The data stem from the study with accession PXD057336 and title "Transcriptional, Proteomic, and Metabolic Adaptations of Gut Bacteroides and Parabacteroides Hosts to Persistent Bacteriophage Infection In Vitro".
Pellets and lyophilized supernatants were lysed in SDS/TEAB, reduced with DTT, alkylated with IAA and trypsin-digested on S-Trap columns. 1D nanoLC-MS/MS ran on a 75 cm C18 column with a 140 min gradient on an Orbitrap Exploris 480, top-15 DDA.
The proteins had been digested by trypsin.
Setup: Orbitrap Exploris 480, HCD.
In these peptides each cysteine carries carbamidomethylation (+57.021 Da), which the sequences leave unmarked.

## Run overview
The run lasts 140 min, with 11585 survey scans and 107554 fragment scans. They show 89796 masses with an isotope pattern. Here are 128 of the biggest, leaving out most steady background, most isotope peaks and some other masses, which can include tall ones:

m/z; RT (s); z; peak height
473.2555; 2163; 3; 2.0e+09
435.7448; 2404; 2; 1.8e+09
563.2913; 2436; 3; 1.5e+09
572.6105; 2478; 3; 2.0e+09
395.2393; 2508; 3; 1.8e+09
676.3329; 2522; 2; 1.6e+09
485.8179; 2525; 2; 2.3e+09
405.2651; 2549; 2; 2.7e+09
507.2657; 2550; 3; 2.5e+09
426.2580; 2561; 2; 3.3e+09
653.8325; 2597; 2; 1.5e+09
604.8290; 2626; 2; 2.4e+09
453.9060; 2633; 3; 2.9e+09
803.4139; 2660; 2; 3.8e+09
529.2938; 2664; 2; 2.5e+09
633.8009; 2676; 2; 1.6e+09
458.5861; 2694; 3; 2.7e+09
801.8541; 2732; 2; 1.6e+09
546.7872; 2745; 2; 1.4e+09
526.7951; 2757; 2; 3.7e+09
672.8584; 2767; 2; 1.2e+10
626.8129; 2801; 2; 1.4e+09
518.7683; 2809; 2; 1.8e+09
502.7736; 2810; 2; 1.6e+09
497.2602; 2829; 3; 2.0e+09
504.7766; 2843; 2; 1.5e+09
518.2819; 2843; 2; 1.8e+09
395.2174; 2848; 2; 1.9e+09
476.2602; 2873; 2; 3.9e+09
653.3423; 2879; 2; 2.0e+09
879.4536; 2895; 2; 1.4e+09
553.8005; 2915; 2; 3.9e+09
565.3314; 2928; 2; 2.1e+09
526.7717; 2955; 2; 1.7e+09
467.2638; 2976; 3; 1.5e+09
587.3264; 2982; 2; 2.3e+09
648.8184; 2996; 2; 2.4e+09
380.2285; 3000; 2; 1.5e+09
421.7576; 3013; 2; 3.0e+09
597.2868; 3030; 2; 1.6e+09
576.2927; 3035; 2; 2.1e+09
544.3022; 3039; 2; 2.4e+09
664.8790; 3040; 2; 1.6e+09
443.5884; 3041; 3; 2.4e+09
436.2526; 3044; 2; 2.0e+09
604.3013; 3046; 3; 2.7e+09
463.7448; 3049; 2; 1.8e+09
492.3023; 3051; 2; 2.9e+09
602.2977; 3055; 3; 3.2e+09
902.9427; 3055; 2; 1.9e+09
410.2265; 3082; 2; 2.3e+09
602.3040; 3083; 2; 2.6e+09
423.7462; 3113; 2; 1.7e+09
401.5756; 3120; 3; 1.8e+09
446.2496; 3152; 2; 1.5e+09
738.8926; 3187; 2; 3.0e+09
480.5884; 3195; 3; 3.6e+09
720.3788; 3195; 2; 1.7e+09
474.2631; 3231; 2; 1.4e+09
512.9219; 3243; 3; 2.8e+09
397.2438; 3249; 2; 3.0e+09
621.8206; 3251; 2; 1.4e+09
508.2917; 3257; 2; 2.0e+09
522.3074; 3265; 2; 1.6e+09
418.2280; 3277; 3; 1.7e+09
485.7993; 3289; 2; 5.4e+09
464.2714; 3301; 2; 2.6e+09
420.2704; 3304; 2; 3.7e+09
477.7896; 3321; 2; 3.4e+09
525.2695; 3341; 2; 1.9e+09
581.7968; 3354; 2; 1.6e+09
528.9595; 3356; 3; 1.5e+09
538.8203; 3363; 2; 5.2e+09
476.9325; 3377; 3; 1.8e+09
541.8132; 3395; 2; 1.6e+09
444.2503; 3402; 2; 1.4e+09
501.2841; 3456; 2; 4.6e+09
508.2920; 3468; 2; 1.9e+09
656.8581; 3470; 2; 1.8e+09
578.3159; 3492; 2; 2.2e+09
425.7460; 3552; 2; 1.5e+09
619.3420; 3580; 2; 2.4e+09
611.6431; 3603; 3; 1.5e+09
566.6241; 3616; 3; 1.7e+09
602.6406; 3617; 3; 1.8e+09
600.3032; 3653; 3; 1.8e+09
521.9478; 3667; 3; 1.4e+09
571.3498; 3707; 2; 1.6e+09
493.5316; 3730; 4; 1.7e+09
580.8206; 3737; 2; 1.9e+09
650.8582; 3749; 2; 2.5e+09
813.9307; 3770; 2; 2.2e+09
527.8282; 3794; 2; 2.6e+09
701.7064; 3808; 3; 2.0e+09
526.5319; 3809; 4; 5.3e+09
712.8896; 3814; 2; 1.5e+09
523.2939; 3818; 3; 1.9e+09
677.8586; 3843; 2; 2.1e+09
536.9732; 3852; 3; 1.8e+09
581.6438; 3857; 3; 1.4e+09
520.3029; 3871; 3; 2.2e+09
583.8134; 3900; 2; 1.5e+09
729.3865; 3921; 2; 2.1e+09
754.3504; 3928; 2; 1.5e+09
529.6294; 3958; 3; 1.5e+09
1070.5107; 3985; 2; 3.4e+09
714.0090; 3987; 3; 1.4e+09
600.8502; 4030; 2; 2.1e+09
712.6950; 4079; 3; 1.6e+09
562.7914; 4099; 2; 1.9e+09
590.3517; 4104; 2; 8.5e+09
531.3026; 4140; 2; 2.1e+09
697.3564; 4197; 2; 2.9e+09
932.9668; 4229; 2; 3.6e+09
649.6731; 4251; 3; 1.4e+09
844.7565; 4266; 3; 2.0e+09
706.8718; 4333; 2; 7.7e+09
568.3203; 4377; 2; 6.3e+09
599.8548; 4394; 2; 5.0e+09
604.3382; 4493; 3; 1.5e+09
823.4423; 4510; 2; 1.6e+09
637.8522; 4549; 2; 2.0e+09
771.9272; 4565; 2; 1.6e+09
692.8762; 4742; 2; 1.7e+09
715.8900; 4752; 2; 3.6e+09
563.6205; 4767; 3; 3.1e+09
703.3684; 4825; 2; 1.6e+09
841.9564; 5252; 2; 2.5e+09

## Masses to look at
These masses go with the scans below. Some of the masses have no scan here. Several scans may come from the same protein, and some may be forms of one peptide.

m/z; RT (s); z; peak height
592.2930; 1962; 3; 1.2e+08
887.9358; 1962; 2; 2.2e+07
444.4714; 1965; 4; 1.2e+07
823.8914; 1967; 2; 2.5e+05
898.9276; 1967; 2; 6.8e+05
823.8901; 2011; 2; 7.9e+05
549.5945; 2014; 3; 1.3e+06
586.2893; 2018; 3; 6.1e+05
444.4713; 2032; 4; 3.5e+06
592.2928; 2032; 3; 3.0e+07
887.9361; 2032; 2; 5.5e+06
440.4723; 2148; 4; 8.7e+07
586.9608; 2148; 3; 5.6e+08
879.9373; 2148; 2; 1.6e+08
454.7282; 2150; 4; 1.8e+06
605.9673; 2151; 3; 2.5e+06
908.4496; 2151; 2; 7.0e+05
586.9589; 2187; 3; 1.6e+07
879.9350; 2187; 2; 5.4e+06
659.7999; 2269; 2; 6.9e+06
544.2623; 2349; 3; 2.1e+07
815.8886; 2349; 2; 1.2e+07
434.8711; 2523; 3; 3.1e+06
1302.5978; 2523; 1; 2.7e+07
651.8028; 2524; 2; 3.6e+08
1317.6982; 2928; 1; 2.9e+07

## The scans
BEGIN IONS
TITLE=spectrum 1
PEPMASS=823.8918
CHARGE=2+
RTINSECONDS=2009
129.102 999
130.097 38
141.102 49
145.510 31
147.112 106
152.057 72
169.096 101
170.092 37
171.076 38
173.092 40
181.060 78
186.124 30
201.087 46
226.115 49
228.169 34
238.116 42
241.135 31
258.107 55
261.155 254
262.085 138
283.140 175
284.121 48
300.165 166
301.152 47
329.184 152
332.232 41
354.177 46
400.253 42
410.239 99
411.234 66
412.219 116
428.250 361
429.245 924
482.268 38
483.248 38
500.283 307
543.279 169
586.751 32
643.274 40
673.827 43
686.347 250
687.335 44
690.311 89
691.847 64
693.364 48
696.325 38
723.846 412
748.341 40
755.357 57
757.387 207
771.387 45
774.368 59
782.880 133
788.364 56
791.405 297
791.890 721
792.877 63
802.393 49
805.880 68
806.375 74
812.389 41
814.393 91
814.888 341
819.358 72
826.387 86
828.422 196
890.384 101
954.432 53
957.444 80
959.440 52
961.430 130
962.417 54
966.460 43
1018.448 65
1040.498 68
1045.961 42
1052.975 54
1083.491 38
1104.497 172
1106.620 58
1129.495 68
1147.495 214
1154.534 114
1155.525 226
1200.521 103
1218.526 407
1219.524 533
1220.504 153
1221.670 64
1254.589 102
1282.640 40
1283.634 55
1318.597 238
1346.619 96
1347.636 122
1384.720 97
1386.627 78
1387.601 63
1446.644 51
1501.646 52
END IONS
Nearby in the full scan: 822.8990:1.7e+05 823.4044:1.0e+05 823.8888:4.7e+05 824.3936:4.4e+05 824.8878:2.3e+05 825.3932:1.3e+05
Top candidate: AEKVDM(+15.99)EAAGEAPANK
Reliability: very high, 99%
Protein: a variant or close relative of Small ribosomal subunit protein uS2 (rpsB, Q8A0Z4, Bacteroides thetaiotaomicron)
Labelled peaks:
147.11 y1
261.16 y2
429.25 y4
500.28 y5
686.35 y7
757.39 y8
828.42 y9
1104.50 y11
1219.52 y12
1318.60 y13
723.85 y14^2
788.36 y15^2
201.09 b2
329.18 b3
428.25 b4
543.28 b5
690.31 b6
819.36 b7
890.38 b8
961.43 b9
1018.45 b10
1147.50 b11
1218.53 b12
1386.63 b14
129.10 y1-18
411.23 y4-18
412.22 y4-17
483.25 y5-17
1040.50 y11-64
1155.53 y12-64
1254.59 y13-64
691.85 y14-64^2
410.24 b4-18
755.36 b7-64
1083.49 b11-64
1129.50 b11-18
1154.53 b12-64
1200.52 b12-18
173.09 a2
400.25 a4
791.89 parent-64^2
814.89 parent-18^2
141.10 internal AP-28
169.10 internal AP
228.17 internal KV
258.11 internal AGE
283.14 internal PAN
354.18 internal APAN

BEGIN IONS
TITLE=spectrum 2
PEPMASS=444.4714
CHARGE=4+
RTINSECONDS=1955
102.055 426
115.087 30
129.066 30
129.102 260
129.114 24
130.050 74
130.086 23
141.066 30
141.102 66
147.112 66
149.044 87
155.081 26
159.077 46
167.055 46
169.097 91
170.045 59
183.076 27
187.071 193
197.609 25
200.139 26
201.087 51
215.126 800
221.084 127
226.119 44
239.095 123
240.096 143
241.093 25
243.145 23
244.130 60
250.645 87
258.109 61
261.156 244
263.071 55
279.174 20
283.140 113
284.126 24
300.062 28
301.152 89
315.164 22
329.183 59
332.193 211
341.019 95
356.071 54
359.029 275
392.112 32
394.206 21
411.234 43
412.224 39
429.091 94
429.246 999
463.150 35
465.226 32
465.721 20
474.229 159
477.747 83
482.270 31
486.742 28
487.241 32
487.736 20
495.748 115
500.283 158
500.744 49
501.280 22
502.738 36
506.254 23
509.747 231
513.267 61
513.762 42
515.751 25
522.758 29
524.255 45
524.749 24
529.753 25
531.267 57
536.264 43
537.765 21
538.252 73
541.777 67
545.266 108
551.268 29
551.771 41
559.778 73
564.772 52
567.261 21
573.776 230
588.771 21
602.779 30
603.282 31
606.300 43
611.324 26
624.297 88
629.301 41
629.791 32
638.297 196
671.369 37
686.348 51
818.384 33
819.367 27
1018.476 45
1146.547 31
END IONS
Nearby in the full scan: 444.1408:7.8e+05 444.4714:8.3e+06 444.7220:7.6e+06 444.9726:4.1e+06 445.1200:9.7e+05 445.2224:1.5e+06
Relative to scan 1, this peptide measures about 128.09 Da heavier. Recurring here: scan 1's y1, y2, y4, y5 and y7. Moved by the same mass: scan 1's b2 to 329.18 (b3 here), b5 to 671.37 (b6 here), b10 to 1146.55 (b11 here).
Top candidate: KAEKVDM(+15.99)EAAGEAPANK
Reliability: very high, 99%
Protein: a variant or close relative of Small ribosomal subunit protein uS2 (rpsB, Q8A0Z4, Bacteroides thetaiotaomicron)
Labelled peaks:
147.11 y1
261.16 y2
332.19 y3
429.25 y4
215.13 y4^2
500.28 y5
250.65 y5^2
315.16 y6^2
686.35 y7
200.14 b2
329.18 b3
671.37 b6
474.23 b8^2
509.75 b9^2
545.27 b10^2
1146.55 b11
573.78 b11^2
638.30 b12^2
129.10 y1-18
130.09 y1-17
243.15 y2-18
244.13 y2-17
411.23 y4-18
465.23 b8-18^2
500.74 b9-18^2
536.26 b10-18^2
564.77 b11-18^2
129.07 internal AG
141.10 internal AP-28
159.08 internal GE-28
169.10 internal AP
183.08 internal AE-18
187.07 internal GE
201.09 internal AE
240.10 internal AGE-18
258.11 internal AGE
263.07 internal DM(+15.99)
283.14 internal PAN
392.11 internal DM(+15.99)E
463.15 internal DM(+15.99)EA
102.06 imm E

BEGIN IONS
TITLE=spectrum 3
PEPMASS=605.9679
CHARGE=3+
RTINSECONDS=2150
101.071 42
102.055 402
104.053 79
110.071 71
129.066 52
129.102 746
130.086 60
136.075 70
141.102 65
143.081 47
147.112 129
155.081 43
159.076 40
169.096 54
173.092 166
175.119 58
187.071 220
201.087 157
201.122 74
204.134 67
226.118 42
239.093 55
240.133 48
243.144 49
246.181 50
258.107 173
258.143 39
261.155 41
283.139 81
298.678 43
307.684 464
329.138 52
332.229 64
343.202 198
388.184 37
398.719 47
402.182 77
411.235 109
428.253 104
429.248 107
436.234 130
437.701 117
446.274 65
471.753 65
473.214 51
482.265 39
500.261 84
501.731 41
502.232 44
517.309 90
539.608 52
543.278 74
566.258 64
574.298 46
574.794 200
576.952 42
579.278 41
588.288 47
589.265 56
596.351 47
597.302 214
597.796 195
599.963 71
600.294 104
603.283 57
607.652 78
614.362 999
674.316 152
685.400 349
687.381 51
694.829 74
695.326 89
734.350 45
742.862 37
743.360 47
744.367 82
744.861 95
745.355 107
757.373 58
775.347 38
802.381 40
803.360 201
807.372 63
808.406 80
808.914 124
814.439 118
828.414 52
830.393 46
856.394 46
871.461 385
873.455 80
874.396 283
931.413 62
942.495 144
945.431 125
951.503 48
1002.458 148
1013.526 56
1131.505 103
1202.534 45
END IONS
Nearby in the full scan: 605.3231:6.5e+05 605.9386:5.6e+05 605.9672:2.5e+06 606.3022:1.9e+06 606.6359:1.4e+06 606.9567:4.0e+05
Relative to scan 1, this peptide measures about 169.11 Da heavier. The peaks in common include scan 1's b2, b4, b5 and y1. Shifted by that mass, divided by the ion's charge: scan 1's y14^2 to 808.41 (y16^2 here).
Top candidate: AEKVDMEAAGEAPANKGK
Reliability: very high, 99%
Protein: a variant or close relative of Small ribosomal subunit protein uS2 (rpsB, Q8A0Z4, Bacteroides thetaiotaomicron)
Labelled peaks:
147.11 y1
204.13 y2
332.23 y3
446.27 y4
517.31 y5
614.36 y6
307.68 y6^2
685.40 y7
343.20 y7^2
814.44 y8
871.46 y9
436.23 y9^2
942.50 y10
471.75 y10^2
1013.53 y11
694.83 y14^2
744.37 y15^2
808.41 y16^2
201.09 b2
428.25 b4
543.28 b5
674.32 b6
803.36 b7
402.18 b7^2
874.40 b8
437.70 b8^2
945.43 b9
473.21 b9^2
1002.46 b10
501.73 b10^2
1131.51 b11
566.26 b11^2
1202.53 b12
129.10 y1-18
130.09 y1-17
429.25 y4-17
398.72 y8-18^2
856.39 b8-18
173.09 a2
599.96 parent-18^3
600.29 parent-17^3
101.07 internal AG-28
129.07 internal AG
141.10 internal AP-28
143.08 internal AA
159.08 internal GE-28
169.10 internal AP
187.07 internal GE
240.13 internal APA
243.14 internal NK
258.11 internal AGE
258.14 internal EK
283.14 internal PAN
411.24 internal PANK
102.06 imm E
104.05 imm M
502.23 b10^2 iso1
695.33 y14^2 iso1
808.91 y16^2 iso1

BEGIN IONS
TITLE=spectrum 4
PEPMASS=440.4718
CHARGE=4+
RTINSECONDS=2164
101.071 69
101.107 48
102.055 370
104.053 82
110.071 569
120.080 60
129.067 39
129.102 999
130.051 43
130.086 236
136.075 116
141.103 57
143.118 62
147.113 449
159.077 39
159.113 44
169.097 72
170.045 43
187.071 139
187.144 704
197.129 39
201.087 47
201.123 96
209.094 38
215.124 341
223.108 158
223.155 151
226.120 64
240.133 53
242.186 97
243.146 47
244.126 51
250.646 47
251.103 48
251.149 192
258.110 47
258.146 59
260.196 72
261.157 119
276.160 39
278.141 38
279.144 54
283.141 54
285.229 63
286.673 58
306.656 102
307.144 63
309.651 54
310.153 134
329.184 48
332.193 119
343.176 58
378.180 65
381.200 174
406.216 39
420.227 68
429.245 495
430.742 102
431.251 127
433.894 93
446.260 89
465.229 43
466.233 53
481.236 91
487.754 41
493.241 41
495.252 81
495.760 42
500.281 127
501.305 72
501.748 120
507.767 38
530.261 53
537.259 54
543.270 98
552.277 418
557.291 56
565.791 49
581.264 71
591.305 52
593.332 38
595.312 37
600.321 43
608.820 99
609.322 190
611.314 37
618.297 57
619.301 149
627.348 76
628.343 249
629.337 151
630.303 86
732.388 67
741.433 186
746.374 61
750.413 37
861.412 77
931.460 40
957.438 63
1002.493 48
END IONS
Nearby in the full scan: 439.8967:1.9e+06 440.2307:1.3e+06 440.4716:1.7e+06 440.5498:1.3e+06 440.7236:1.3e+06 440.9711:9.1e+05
Relative to scan 2, the neutral mass is about 16.00 Da lighter. Shared peaks include scan 2's b3, y1, y2, y3, y4, y4^2, y5 and y5^2. Shifted by that mass, divided by the ion's charge: scan 2's b8^2 to 466.23, b9^2 to 501.75, b10^2 to 537.26, b12^2 to 630.30.
Top candidate: KAEKVDMEAAGEAPANK
Reliability: very high, 98%
Protein: a variant or close relative of Small ribosomal subunit protein uS2 (rpsB, Q8A0Z4, Bacteroides thetaiotaomicron)
Labelled peaks:
147.11 y1
261.16 y2
332.19 y3
429.25 y4
215.12 y4^2
500.28 y5
250.65 y5^2
629.34 y6
329.18 b3
931.46 b8
466.23 b8^2
1002.49 b9
501.75 b9^2
537.26 b10^2
630.30 b12^2
129.10 y1-18
130.09 y1-17
243.15 y2-18
244.13 y2-17
611.31 y6-18
306.66 y6-17^2
493.24 b9-17^2
101.11 a1
240.13 internal APA
258.11 internal AGE
283.14 internal PAN
102.06 imm E
104.05 imm M

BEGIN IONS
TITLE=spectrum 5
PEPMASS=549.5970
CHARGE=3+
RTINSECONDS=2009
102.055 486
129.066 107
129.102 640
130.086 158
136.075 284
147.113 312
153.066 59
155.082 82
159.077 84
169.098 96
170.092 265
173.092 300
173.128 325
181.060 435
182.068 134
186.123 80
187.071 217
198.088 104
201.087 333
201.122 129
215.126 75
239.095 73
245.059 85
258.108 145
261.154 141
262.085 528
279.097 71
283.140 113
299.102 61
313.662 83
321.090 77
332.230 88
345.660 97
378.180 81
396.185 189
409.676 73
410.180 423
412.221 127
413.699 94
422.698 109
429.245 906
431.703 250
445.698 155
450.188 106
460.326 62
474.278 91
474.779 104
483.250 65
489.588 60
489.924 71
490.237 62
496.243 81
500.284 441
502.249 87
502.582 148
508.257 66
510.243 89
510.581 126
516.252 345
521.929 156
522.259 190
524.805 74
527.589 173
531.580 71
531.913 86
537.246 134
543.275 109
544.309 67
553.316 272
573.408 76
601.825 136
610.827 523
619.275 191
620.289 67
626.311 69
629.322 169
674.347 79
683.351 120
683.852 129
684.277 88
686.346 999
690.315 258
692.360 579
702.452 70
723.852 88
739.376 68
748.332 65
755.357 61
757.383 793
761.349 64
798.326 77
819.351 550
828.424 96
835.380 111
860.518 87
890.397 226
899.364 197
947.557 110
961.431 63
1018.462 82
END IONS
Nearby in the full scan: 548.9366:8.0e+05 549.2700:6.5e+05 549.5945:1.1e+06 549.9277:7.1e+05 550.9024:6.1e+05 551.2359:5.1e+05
The same neutral mass as scan 1, at another charge and at about the same time. Shared peaks include scan 1's y1, y2, y4, y5, y7, y8, y9 and y14^2.
Top candidate: AEKVDM(+15.99)EAAGEAPANK
Reliability: very high, 99%
Protein: a variant or close relative of Small ribosomal subunit protein uS2 (rpsB, Q8A0Z4, Bacteroides thetaiotaomicron)
Labelled peaks:
147.11 y1
261.15 y2
429.25 y4
215.13 y4^2
500.28 y5
629.32 y6
686.35 y7
757.38 y8
828.42 y9
723.85 y14^2
201.09 b2
543.28 b5
690.32 b6
345.66 b6^2
819.35 b7
410.18 b7^2
890.40 b8
445.70 b8^2
961.43 b9
1018.46 b10
129.10 y1-18
130.09 y1-17
412.22 y4-17
483.25 y5-17
739.38 y8-18
626.31 b6-64
755.36 b7-64
173.09 a2
258.11 internal AGE
283.14 internal PAN
102.06 imm E
Likely interfering peptide: SITNM(+15.99)GGTM(+15.99)R (2+), giving b2 201.12, y5 537.25, y6 684.28, y7 798.33, y8 899.36

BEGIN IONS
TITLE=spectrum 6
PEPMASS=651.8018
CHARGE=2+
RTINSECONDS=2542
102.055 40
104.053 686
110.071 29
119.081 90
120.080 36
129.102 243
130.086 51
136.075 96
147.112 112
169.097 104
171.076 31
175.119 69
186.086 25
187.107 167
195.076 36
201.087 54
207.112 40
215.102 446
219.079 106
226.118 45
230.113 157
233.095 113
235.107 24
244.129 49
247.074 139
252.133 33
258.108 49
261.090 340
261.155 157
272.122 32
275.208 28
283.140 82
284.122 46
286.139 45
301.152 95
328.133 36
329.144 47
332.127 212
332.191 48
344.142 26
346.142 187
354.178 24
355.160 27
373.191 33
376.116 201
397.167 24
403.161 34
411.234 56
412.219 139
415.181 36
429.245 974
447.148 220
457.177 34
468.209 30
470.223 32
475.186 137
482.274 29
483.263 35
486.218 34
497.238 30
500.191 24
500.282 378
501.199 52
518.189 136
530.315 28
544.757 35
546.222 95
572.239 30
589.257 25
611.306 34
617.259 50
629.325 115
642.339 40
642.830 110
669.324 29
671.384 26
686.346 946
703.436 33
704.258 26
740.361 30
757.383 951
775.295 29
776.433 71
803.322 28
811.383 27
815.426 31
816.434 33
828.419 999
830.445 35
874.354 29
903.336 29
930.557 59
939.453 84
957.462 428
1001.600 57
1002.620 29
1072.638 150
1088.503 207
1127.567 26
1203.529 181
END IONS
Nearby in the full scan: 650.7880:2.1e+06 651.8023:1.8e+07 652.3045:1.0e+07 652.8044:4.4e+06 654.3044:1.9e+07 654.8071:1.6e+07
Compared with scan 4, this peptide measures about 456.27 Da lighter. Shared peaks include that scan's y1, y2, y3, y4, y5 and y6. Moved by the same mass: that scan's b8 to 475.19 (b4 here), b9 to 546.22 (b5 here).
Top candidate: VDMEAAGEAPANK
Reliability: very high, 99%
Protein: a variant or close relative of Small ribosomal subunit protein uS2 (rpsB, Q8A0Z4, Bacteroides thetaiotaomicron)
Labelled peaks:
147.11 y1
261.16 y2
332.19 y3
429.25 y4
500.28 y5
629.33 y6
686.35 y7
757.38 y8
828.42 y9
957.46 y10
1088.50 y11
544.76 y11^2
1203.53 y12
215.10 b2
346.14 b3
475.19 b4
546.22 b5
617.26 b6
803.32 b8
874.35 b9
129.10 y1-18
130.09 y1-17
244.13 y2-17
411.23 y4-18
412.22 y4-17
669.32 y7-17
740.36 y8-17
939.45 y10-18
328.13 b3-18
457.18 b4-18
187.11 a2
169.10 internal AP
186.09 internal AN
201.09 internal EA
219.08 internal DM-28
233.10 internal ME-28
247.07 internal DM
258.11 internal AGE
261.09 internal ME
272.12 internal EAA
283.14 internal PAN
329.14 internal EAAG
332.13 internal MEA
354.18 internal APAN
355.16 internal GEAP
376.12 internal DME
403.16 internal MEAA
102.06 imm E
104.05 imm M

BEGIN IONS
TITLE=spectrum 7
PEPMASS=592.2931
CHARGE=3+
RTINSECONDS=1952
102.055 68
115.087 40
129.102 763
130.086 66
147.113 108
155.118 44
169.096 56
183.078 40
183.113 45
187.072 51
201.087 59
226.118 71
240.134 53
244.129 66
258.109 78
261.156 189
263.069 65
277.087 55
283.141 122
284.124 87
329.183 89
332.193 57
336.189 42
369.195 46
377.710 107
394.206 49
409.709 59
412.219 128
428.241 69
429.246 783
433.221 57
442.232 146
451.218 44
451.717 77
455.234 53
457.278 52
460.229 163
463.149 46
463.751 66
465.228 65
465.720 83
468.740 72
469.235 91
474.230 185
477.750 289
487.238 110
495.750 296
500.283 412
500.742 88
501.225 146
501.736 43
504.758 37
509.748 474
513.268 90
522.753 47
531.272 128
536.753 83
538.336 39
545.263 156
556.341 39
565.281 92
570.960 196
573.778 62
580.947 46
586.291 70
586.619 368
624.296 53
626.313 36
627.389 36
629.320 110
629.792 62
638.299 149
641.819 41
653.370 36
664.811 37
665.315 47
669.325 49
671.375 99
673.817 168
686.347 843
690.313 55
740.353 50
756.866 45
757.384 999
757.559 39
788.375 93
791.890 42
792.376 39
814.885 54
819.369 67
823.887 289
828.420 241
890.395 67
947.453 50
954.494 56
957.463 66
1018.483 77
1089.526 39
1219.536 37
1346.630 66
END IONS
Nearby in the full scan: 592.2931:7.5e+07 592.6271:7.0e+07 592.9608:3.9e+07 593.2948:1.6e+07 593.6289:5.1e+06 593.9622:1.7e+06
The same neutral mass as scan 2, in a different charge state and at about the same time. The peaks in common include scan 2's b11^2, b12^2, y1, y2, y3, y4, y5 and y7.
Top candidate: KAEKVDM(+15.99)EAAGEAPANK
Reliability: very high, 99%
Protein: a variant or close relative of Small ribosomal subunit protein uS2 (rpsB, Q8A0Z4, Bacteroides thetaiotaomicron)
Labelled peaks:
147.11 y1
261.16 y2
332.19 y3
429.25 y4
500.28 y5
629.32 y6
686.35 y7
757.38 y8
828.42 y9
957.46 y10
1219.54 y12
788.38 y15^2
823.89 y16^2
329.18 b3
457.28 b4
556.34 b5
671.38 b6
336.19 b6^2
409.71 b7^2
947.45 b8
474.23 b8^2
1018.48 b9
509.75 b9^2
1089.53 b10
545.26 b10^2
573.78 b11^2
638.30 b12^2
1346.63 b13
673.82 b13^2
814.89 b16^2
129.10 y1-18
130.09 y1-17
244.13 y2-17
412.22 y4-17
669.33 y7-17
740.35 y8-17
791.89 y16-64^2
183.11 b2-17
538.34 b5-18
653.37 b6-18
465.23 b8-18^2
465.72 b8-17^2
954.49 b9-64
500.74 b9-18^2
536.75 b10-17^2
629.79 b12-17^2
664.81 b13-18^2
570.96 parent-64^3
586.29 parent-18^3
586.62 parent-17^3
169.10 internal AP
183.08 internal AE-18
187.07 internal GE
201.09 internal AE
240.13 internal APA
258.11 internal AGE
263.07 internal DM(+15.99)
277.09 internal M(+15.99)E
283.14 internal PAN
463.15 internal DM(+15.99)EA
102.06 imm E
665.32 b13-18^2 iso1

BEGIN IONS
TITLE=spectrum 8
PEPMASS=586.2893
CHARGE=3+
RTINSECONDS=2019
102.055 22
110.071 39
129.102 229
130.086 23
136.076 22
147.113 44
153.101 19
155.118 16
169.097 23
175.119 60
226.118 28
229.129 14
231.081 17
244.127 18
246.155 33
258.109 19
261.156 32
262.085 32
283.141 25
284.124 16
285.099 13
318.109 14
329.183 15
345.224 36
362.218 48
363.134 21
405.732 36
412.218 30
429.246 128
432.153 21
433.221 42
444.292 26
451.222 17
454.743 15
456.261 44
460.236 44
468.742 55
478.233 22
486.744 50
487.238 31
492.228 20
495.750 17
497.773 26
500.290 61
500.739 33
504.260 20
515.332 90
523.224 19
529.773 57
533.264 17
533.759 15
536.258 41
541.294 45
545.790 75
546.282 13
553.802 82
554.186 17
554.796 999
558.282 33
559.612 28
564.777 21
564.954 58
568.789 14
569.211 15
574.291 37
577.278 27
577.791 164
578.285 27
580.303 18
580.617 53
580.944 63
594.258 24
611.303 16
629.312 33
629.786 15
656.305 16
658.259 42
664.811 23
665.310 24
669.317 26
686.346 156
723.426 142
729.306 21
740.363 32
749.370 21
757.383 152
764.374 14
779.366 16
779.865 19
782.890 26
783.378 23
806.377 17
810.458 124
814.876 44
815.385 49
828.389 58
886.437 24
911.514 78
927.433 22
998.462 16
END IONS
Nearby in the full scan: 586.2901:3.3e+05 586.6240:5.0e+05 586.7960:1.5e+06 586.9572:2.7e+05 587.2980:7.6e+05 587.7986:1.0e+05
Relative to scan 2, this peptide measures about 18.01 Da lighter. Recurring here: that scan's b3, y1, y2, y4 and y7. Shifted by that mass, divided by the ion's charge: scan 2's b9^2 to 500.74, b10^2 to 536.26, b11^2 to 564.78.
Top candidate: KAEKVD(-18.01)M(+15.99)EAAGEAPANK
Reliability: low, 60%
Close rivals: KAEKVDM(+15.99)E(-18.01)AAGEAPANK, very low, 25%
Protein: a variant or close relative of Small ribosomal subunit protein uS2 (rpsB, Q8A0Z4, Bacteroides thetaiotaomicron)
Labelled peaks (best match):
147.11 y1
261.16 y2
429.25 y4
686.35 y7
757.38 y8
779.37 y15^2
814.88 y16^2
329.18 b3
500.74 b9^2
536.26 b10^2
564.78 b11^2
664.81 b13^2
129.10 y1-18
130.09 y1-17
244.13 y2-17
412.22 y4-17
669.32 y7-17
740.36 y8-17
806.38 y16-17^2
783.38 b7-17
492.23 b9-17^2
656.31 b13-17^2
564.95 parent-64^3
580.62 parent-17^3
258.11 internal AGE
283.14 internal PAN
102.06 imm E
665.31 b13^2 iso1
779.87 y15^2 iso1
815.39 y16^2 iso1

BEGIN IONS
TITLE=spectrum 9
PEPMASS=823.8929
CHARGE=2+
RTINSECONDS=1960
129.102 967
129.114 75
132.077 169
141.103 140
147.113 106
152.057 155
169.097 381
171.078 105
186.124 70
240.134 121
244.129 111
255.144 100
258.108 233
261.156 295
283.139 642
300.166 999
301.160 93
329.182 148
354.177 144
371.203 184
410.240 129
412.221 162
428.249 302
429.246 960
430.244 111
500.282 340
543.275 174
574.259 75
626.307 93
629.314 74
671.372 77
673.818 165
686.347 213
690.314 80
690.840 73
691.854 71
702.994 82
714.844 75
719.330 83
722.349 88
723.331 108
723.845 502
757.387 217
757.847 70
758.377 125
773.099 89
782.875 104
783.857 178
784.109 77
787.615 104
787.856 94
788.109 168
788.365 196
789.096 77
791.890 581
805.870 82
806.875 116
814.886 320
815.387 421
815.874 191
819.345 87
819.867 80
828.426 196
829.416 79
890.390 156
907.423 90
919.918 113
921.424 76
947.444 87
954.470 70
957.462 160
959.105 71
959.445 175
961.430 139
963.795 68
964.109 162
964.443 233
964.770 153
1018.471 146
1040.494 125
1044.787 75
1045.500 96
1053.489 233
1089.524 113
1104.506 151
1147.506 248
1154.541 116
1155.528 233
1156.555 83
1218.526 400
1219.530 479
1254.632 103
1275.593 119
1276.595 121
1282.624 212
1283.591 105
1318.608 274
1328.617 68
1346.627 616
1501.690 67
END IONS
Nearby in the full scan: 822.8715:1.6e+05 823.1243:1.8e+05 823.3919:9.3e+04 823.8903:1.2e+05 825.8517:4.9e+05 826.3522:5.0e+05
Same neutral mass as scan 5, in a different charge state. Recurring here: that scan's y2, y4, y5, y6, y7, y8, y9 and y14^2.
Top candidate: AEKVDM(+15.99)EAAGEAPANK
Reliability: high, 90%
Protein: a variant or close relative of Small ribosomal subunit protein uS2 (rpsB, Q8A0Z4, Bacteroides thetaiotaomicron)
Labelled peaks:
147.11 y1
261.16 y2
429.25 y4
500.28 y5
629.31 y6
686.35 y7
757.39 y8
828.43 y9
957.46 y10
1104.51 y11
1219.53 y12
1318.61 y13
723.85 y14^2
788.37 y15^2
329.18 b3
428.25 b4
543.28 b5
690.31 b6
819.35 b7
890.39 b8
961.43 b9
1147.51 b11
574.26 b11^2
1218.53 b12
129.10 y1-18
244.13 y2-17
412.22 y4-17
1155.53 y12-64
691.85 y14-64^2
714.84 y14-18^2
410.24 b4-18
791.89 parent-64^2
814.89 parent-18^2
815.39 parent-17^2
240.13 internal APA
258.11 internal AGE
283.14 internal PAN
354.18 internal APAN

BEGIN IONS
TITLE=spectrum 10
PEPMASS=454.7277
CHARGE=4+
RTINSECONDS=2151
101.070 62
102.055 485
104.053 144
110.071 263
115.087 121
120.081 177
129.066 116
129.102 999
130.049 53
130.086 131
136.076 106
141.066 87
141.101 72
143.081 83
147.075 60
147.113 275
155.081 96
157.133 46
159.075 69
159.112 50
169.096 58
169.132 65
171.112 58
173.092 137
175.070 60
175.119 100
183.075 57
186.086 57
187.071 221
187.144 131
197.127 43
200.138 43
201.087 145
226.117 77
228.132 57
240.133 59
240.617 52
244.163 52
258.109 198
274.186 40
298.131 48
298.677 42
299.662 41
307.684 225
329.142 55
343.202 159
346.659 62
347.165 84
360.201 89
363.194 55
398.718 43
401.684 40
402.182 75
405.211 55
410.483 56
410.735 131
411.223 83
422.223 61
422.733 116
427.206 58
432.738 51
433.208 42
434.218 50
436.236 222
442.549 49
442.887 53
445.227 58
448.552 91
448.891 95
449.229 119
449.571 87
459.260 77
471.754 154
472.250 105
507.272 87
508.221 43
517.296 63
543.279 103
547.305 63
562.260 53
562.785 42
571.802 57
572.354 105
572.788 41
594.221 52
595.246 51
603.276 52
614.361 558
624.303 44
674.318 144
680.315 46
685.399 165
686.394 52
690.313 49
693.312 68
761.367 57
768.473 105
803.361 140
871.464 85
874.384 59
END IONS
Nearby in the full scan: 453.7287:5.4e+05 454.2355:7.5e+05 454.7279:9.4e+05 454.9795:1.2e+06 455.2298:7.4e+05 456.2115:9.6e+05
Same neutral mass as scan 3, at another charge and at about the same time. The peaks in common include scan 3's y1, y6, y6^2, y7, y7^2, y9, y9^2 and y10^2.
Top candidate: AEKVDMEAAGEAPANKGK
Reliability: very high, 99%
Protein: a variant or close relative of Small ribosomal subunit protein uS2 (rpsB, Q8A0Z4, Bacteroides thetaiotaomicron)
Labelled peaks:
147.11 y1
614.36 y6
307.68 y6^2
685.40 y7
343.20 y7^2
871.46 y9
436.24 y9^2
471.75 y10^2
507.27 y11^2
201.09 b2
543.28 b5
674.32 b6
803.36 b7
402.18 b7^2
129.10 y1-18
130.09 y1-17
398.72 y8-18^2
562.79 y12-18^2
183.08 b2-18
411.22 b4-17
173.09 a2
240.13 internal APA
258.11 internal AGE
102.06 imm E
104.05 imm M

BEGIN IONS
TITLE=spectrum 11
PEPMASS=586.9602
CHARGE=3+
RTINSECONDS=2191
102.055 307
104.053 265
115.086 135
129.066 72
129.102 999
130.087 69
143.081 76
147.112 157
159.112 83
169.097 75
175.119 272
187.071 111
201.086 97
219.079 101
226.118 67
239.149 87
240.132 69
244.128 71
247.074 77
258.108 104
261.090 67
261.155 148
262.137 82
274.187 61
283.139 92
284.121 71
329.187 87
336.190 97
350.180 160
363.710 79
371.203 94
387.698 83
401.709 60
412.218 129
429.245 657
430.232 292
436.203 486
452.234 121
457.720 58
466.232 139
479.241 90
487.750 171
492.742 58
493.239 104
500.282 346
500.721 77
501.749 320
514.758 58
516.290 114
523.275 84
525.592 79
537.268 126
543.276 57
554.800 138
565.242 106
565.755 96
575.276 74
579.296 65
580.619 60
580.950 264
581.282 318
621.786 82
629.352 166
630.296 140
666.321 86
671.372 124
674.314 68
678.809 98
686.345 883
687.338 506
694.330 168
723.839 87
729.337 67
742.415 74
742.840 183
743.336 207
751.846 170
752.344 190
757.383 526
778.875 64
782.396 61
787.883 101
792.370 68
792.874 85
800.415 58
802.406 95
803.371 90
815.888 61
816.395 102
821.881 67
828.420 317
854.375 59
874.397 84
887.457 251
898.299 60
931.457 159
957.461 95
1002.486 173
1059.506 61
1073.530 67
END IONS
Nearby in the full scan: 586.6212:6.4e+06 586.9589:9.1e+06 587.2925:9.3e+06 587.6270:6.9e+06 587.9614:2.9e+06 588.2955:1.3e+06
Same neutral mass as scan 4, at another charge and at about the same time. The peaks in common include scan 4's b9, b9^2, b10^2, b12^2, y1, y2, y4 and y5.
Top candidate: KAEKVDMEAAGEAPANK
Reliability: very high, 99%
Protein: a variant or close relative of Small ribosomal subunit protein uS2 (rpsB, Q8A0Z4, Bacteroides thetaiotaomicron)
Labelled peaks:
147.11 y1
261.16 y2
429.25 y4
500.28 y5
686.35 y7
757.38 y8
828.42 y9
957.46 y10
815.89 y16^2
671.37 b6
336.19 b6^2
802.41 b7
401.71 b7^2
931.46 b8
466.23 b8^2
1002.49 b9
501.75 b9^2
1073.53 b10
537.27 b10^2
630.30 b12^2
129.10 y1-18
130.09 y1-17
244.13 y2-17
412.22 y4-17
457.72 b8-17^2
492.74 b9-18^2
493.24 b9-17^2
621.79 b12-17^2
581.28 parent-17^3
115.09 internal AA-28
129.07 internal AG
143.08 internal AA
169.10 internal AP
187.07 internal GE
201.09 internal AE
219.08 internal DM-28
240.13 internal APA
247.07 internal DM
258.11 internal AGE
261.09 internal ME
283.14 internal PAN
102.06 imm E
104.05 imm M
816.40 y16^2 iso1
Likely interfering peptide: VRDGRDGDEELNQVR (3+), giving y1 175.12, y2 274.19, b3 371.20, y4 516.29, y7 887.46, y9 1059.51

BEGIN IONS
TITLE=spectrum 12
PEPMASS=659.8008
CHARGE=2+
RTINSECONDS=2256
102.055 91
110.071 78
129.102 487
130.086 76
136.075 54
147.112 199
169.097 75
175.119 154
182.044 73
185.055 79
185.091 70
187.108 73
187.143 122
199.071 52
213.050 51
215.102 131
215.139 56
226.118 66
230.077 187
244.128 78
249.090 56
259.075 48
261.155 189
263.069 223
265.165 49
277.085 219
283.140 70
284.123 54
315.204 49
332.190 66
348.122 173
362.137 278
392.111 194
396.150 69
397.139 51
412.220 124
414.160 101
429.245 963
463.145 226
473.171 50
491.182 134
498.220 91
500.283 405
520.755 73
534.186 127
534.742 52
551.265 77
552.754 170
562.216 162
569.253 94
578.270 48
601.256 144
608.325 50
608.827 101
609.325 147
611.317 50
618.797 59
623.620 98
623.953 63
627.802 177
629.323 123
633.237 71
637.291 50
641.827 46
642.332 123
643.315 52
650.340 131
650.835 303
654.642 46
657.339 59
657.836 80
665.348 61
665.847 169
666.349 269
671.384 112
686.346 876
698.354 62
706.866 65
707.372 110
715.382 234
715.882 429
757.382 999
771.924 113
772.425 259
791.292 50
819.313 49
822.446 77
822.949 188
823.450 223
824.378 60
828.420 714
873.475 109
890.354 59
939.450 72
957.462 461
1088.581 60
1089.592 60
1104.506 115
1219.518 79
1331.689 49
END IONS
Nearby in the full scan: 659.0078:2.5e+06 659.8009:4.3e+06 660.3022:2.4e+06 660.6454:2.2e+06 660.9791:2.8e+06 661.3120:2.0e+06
Against scan 6, the neutral mass is about 16.00 Da heavier. Shared peaks include scan 6's y3, y4, y5, y6, y7, y8, y9 and y10. Moved by the same mass: that scan's b3 to 362.14, b4 to 491.18, b5 to 562.22, b8 to 819.31, b9 to 890.35.
Top candidate: VDM(+15.99)EAAGEAPANK
Reliability: very high, 99%
Protein: a variant or close relative of Small ribosomal subunit protein uS2 (rpsB, Q8A0Z4, Bacteroides thetaiotaomicron)
Labelled peaks:
147.11 y1
261.16 y2
332.19 y3
429.25 y4
500.28 y5
629.32 y6
686.35 y7
757.38 y8
828.42 y9
957.46 y10
1104.51 y11
552.75 y11^2
1219.52 y12
215.10 b2
362.14 b3
491.18 b4
562.22 b5
819.31 b8
890.35 b9
129.10 y1-18
130.09 y1-17
244.13 y2-17
412.22 y4-17
611.32 y6-18
939.45 y10-18
520.76 y11-64^2
601.26 y12-18^2
473.17 b4-18
498.22 b5-64
569.25 b6-64
187.11 a2
627.80 parent-64^2
169.10 internal AP
249.09 internal M(+15.99)E-28
259.08 internal M(+15.99)E-18
263.07 internal DM(+15.99)
277.09 internal M(+15.99)E
283.14 internal PAN
348.12 internal M(+15.99)EA
392.11 internal DM(+15.99)E
463.15 internal DM(+15.99)EA
102.06 imm E

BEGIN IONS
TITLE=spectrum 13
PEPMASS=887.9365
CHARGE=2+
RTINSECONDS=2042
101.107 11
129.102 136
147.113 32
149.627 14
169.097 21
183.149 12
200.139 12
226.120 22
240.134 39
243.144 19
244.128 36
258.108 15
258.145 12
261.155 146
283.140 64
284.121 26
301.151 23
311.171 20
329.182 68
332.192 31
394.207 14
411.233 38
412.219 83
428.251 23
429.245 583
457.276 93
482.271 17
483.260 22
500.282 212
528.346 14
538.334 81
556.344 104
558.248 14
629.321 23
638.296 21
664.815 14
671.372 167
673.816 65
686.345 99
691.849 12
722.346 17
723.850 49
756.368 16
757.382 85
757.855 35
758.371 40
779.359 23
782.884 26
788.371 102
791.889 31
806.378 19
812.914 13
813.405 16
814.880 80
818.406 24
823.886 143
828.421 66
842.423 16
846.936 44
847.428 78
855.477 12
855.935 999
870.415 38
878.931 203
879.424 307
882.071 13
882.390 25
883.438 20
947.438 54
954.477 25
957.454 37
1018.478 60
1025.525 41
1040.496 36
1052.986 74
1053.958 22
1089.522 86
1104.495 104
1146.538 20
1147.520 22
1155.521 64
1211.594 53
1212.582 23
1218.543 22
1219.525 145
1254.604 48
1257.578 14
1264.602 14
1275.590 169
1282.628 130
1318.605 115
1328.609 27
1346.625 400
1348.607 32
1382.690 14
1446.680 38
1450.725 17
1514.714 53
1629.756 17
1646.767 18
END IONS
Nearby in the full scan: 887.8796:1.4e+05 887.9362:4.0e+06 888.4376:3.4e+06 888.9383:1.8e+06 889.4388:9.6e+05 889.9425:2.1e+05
Same neutral mass as scan 7, in a different charge state. The peaks in common include that scan's y6, y7, y8, y9, y10, y12, y15^2 and y16^2.
Top candidate: KAEKVDM(+15.99)EAAGEAPANK
Reliability: very high, 99%
Protein: a variant or close relative of Small ribosomal subunit protein uS2 (rpsB, Q8A0Z4, Bacteroides thetaiotaomicron)
Labelled peaks:
147.11 y1
261.16 y2
332.19 y3
429.25 y4
500.28 y5
629.32 y6
686.35 y7
757.38 y8
828.42 y9
957.45 y10
1104.50 y11
1219.53 y12
1446.68 y14
723.85 y14^2
788.37 y15^2
1646.77 y16
823.89 y16^2
200.14 b2
329.18 b3
457.28 b4
556.34 b5
671.37 b6
818.41 b7
1018.48 b9
1089.52 b10
1146.54 b11
1275.59 b12
638.30 b12^2
1346.63 b13
673.82 b13^2
722.35 b14^2
1514.71 b15
757.86 b15^2
814.88 b16^2
129.10 y1-18
243.14 y2-18
244.13 y2-17
411.23 y4-18
412.22 y4-17
483.26 y5-17
1040.50 y11-64
1155.52 y12-64
1382.69 y14-64
691.85 y14-64^2
756.37 y15-64^2
779.36 y15-18^2
791.89 y16-64^2
311.17 b3-18
538.33 b5-18
1025.53 b10-64
1211.59 b12-64
1257.58 b12-18
1282.63 b13-64
1328.61 b13-18
664.82 b13-18^2
101.11 a1
528.35 a5
855.94 parent-64^2
878.93 parent-18^2
879.42 parent-17^2
169.10 internal AP
240.13 internal APA
258.11 internal AGE
258.15 internal EK
283.14 internal PAN
428.25 internal AEKV

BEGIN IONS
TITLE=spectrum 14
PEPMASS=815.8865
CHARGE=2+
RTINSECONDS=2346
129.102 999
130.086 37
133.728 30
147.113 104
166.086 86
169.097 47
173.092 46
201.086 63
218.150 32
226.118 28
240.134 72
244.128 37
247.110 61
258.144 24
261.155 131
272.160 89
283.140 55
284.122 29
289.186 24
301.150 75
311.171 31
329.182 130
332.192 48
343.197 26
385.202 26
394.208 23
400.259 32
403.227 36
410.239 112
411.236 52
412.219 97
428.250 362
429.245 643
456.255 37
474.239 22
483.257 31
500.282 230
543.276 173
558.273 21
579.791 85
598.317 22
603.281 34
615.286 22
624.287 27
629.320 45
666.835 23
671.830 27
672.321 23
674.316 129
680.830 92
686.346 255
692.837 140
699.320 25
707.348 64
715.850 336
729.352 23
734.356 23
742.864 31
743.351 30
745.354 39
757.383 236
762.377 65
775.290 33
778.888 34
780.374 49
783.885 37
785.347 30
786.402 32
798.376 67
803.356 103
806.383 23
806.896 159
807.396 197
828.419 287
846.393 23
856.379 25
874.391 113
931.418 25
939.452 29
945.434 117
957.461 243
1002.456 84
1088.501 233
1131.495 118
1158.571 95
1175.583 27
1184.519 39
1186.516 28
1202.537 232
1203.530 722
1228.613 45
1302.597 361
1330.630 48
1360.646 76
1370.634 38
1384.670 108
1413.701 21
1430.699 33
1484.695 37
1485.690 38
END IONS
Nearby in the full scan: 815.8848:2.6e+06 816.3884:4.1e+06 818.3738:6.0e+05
Relative to scan 1, this peptide measures about 16.01 Da lighter. Recurring here: scan 1's b5, y1, y2, y4, y5, y7, y8 and y9. Moved by the same mass: that scan's b6 to 674.32, b7 to 803.36, b8 to 874.39, b9 to 945.43, b10 to 1002.46.
Top candidate: AEKVDMEAAGEAPANK
Reliability: very high, 99%
Protein: a variant or close relative of Small ribosomal subunit protein uS2 (rpsB, Q8A0Z4, Bacteroides thetaiotaomicron)
Labelled peaks:
147.11 y1
261.16 y2
332.19 y3
429.25 y4
500.28 y5
629.32 y6
686.35 y7
757.38 y8
828.42 y9
957.46 y10
1088.50 y11
1203.53 y12
1302.60 y13
1430.70 y14
715.85 y14^2
780.37 y15^2
201.09 b2
329.18 b3
428.25 b4
543.28 b5
674.32 b6
803.36 b7
874.39 b8
945.43 b9
1002.46 b10
1131.50 b11
1202.54 b12
1370.63 b14
129.10 y1-18
130.09 y1-17
244.13 y2-17
411.24 y4-18
412.22 y4-17
483.26 y5-17
939.45 y10-18
311.17 b3-18
410.24 b4-18
785.35 b7-18
856.38 b8-18
1184.52 b12-18
173.09 a2
169.10 internal AP
240.13 internal APA
258.14 internal EK
283.14 internal PAN
343.20 internal KVD
474.24 internal KVDM
Likely interfering peptide: ARLDKSDEEAINAAK (2+), giving y2 218.15, y3 289.19, y4 403.23, b4 456.26, y11 1175.58, b11 1228.61, b13 1413.70

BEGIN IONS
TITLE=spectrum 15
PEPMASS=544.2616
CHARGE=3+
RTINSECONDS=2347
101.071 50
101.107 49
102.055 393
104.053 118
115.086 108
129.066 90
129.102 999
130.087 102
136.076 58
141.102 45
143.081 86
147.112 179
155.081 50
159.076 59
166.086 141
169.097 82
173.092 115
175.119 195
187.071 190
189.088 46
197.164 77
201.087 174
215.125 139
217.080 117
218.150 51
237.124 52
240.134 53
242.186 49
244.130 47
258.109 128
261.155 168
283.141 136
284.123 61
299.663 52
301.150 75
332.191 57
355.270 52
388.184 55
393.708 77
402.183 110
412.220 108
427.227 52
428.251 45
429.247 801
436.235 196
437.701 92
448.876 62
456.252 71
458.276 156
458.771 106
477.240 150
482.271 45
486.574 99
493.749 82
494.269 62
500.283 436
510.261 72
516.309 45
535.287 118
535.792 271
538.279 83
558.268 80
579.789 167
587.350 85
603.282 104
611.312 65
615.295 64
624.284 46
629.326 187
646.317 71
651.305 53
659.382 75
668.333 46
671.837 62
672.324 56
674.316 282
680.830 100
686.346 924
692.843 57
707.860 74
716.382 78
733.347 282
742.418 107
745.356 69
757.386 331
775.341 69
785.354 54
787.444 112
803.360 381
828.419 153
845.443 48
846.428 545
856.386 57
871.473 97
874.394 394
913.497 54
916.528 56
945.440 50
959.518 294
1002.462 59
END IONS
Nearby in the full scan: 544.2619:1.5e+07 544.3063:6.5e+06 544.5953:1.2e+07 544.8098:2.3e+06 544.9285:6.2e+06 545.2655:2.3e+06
The same neutral mass as scan 14, in a different charge state and at about the same time. Recurring here: scan 14's y2, y3, y4, y5, y6, y7, y8 and y9.
Top candidate: AEKVDMEAAGEAPANK
Reliability: very high, 99%
Protein: a variant or close relative of Small ribosomal subunit protein uS2 (rpsB, Q8A0Z4, Bacteroides thetaiotaomicron)
Labelled peaks:
147.11 y1
261.16 y2
332.19 y3
429.25 y4
215.13 y4^2
500.28 y5
629.33 y6
686.35 y7
757.39 y8
828.42 y9
201.09 b2
428.25 b4
674.32 b6
803.36 b7
402.18 b7^2
874.39 b8
437.70 b8^2
945.44 b9
1002.46 b10
129.10 y1-18
130.09 y1-17
244.13 y2-17
412.22 y4-17
611.31 y6-18
668.33 y7-18
785.35 b7-18
856.39 b8-18
173.09 a2
101.07 internal AG-28
115.09 internal AA-28
129.07 internal AG
141.10 internal AP-28
143.08 internal AA
159.08 internal GE-28
169.10 internal AP
187.07 internal GE
240.13 internal APA
258.11 internal AGE
283.14 internal PAN
101.11 imm K
102.06 imm E
104.05 imm M
Likely interfering peptide: KLLSQEVDR (2+), giving y1 175.12, b2 242.19, b3 355.27, y5 646.32, y6 733.35, y7 846.43, b8 913.50, y8 959.52

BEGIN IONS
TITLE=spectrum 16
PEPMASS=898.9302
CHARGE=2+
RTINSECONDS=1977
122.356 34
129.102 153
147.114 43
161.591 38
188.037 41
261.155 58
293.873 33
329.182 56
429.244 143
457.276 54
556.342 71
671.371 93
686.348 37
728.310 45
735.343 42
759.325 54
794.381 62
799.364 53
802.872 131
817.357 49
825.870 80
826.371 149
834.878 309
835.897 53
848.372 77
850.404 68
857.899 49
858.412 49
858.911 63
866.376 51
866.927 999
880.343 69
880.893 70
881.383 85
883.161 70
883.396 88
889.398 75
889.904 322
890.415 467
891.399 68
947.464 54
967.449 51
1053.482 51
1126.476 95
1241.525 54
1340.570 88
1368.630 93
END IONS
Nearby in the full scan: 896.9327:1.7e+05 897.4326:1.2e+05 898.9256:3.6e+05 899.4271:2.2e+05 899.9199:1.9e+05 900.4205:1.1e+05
Against scan 13, the neutral mass is about 21.99 Da heavier. The peaks in common include scan 13's b3, b4, b5, b6, y1, y2 and y4. Shifted by that mass, divided by the ion's charge: that scan's b13 to 1368.63, b16^2 to 825.87, y9 to 850.40, y11 to 1126.48, y12 to 1241.53.
Top candidate: KAEKVDM(+15.99)EAAGEAPANK + a sodium ion in place of a proton (+21.982 Da) (site open)
Reliability: high, 90%
Protein: a variant or close relative of Small ribosomal subunit protein uS2 (rpsB, Q8A0Z4, Bacteroides thetaiotaomicron)
Labelled peaks:
147.11 y1
261.16 y2
429.24 y4
850.40 y9
1126.48 y11
1241.53 y12
1340.57 y13
799.36 y15^2
834.88 y16^2
329.18 b3
457.28 b4
556.34 b5
671.37 b6
947.46 b8
1368.63 b13
825.87 b16^2
129.10 y1-18
826.37 y16-17^2
817.36 b16-17^2
866.93 parent-64^2
889.90 parent-18^2
890.42 parent-17^2

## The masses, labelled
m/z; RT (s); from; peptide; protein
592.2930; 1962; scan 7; KAEKVDM(+15.99)EAAGEAPANK; a variant or close relative of rpsB
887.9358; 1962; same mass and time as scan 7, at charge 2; KAEKVDM(+15.99)EAAGEAPANK; a variant or close relative of rpsB
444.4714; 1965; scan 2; KAEKVDM(+15.99)EAAGEAPANK; a variant or close relative of rpsB
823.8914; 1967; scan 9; AEKVDM(+15.99)EAAGEAPANK; a variant or close relative of rpsB
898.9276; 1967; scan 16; KAEKVDM(+15.99)EAAGEAPANK with a sodium ion in place of a proton (+21.982 Da); the site is not settled; a variant or close relative of rpsB
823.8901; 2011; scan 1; AEKVDM(+15.99)EAAGEAPANK; a variant or close relative of rpsB
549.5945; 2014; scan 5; AEKVDM(+15.99)EAAGEAPANK; a variant or close relative of rpsB
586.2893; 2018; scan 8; KAEKVD(-18.01)M(+15.99)EAAGEAPANK (site uncertain); a variant or close relative of rpsB
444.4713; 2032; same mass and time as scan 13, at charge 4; KAEKVDM(+15.99)EAAGEAPANK; a variant or close relative of rpsB
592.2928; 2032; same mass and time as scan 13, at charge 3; KAEKVDM(+15.99)EAAGEAPANK; a variant or close relative of rpsB
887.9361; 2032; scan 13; KAEKVDM(+15.99)EAAGEAPANK; a variant or close relative of rpsB
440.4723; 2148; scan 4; KAEKVDMEAAGEAPANK; a variant or close relative of rpsB
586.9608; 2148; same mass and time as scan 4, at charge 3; KAEKVDMEAAGEAPANK; a variant or close relative of rpsB
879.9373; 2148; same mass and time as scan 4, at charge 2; KAEKVDMEAAGEAPANK; a variant or close relative of rpsB
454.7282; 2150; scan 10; AEKVDMEAAGEAPANKGK; a variant or close relative of rpsB
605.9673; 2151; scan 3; AEKVDMEAAGEAPANKGK; a variant or close relative of rpsB
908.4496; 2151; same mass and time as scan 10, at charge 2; AEKVDMEAAGEAPANKGK; a variant or close relative of rpsB
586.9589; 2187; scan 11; KAEKVDMEAAGEAPANK; a variant or close relative of rpsB
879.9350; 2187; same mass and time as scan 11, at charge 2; KAEKVDMEAAGEAPANK; a variant or close relative of rpsB
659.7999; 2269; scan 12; VDM(+15.99)EAAGEAPANK; a variant or close relative of rpsB
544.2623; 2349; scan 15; AEKVDMEAAGEAPANK; a variant or close relative of rpsB
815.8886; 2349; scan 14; AEKVDMEAAGEAPANK; a variant or close relative of rpsB
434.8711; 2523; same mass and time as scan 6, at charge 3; VDMEAAGEAPANK; a variant or close relative of rpsB
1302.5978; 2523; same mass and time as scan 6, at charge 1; VDMEAAGEAPANK; a variant or close relative of rpsB
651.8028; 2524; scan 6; VDMEAAGEAPANK; a variant or close relative of rpsB
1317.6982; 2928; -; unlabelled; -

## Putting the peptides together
- Scans 1, 2, 3, 4, 5, 6, 7, 8, 9, 10, 11, 12, 13, 14, 15 and 16: 4 peptides of Small ribosomal subunit protein uS2 (rpsB, Q8A0Z4, Bacteroides thetaiotaomicron) or of its close relatives.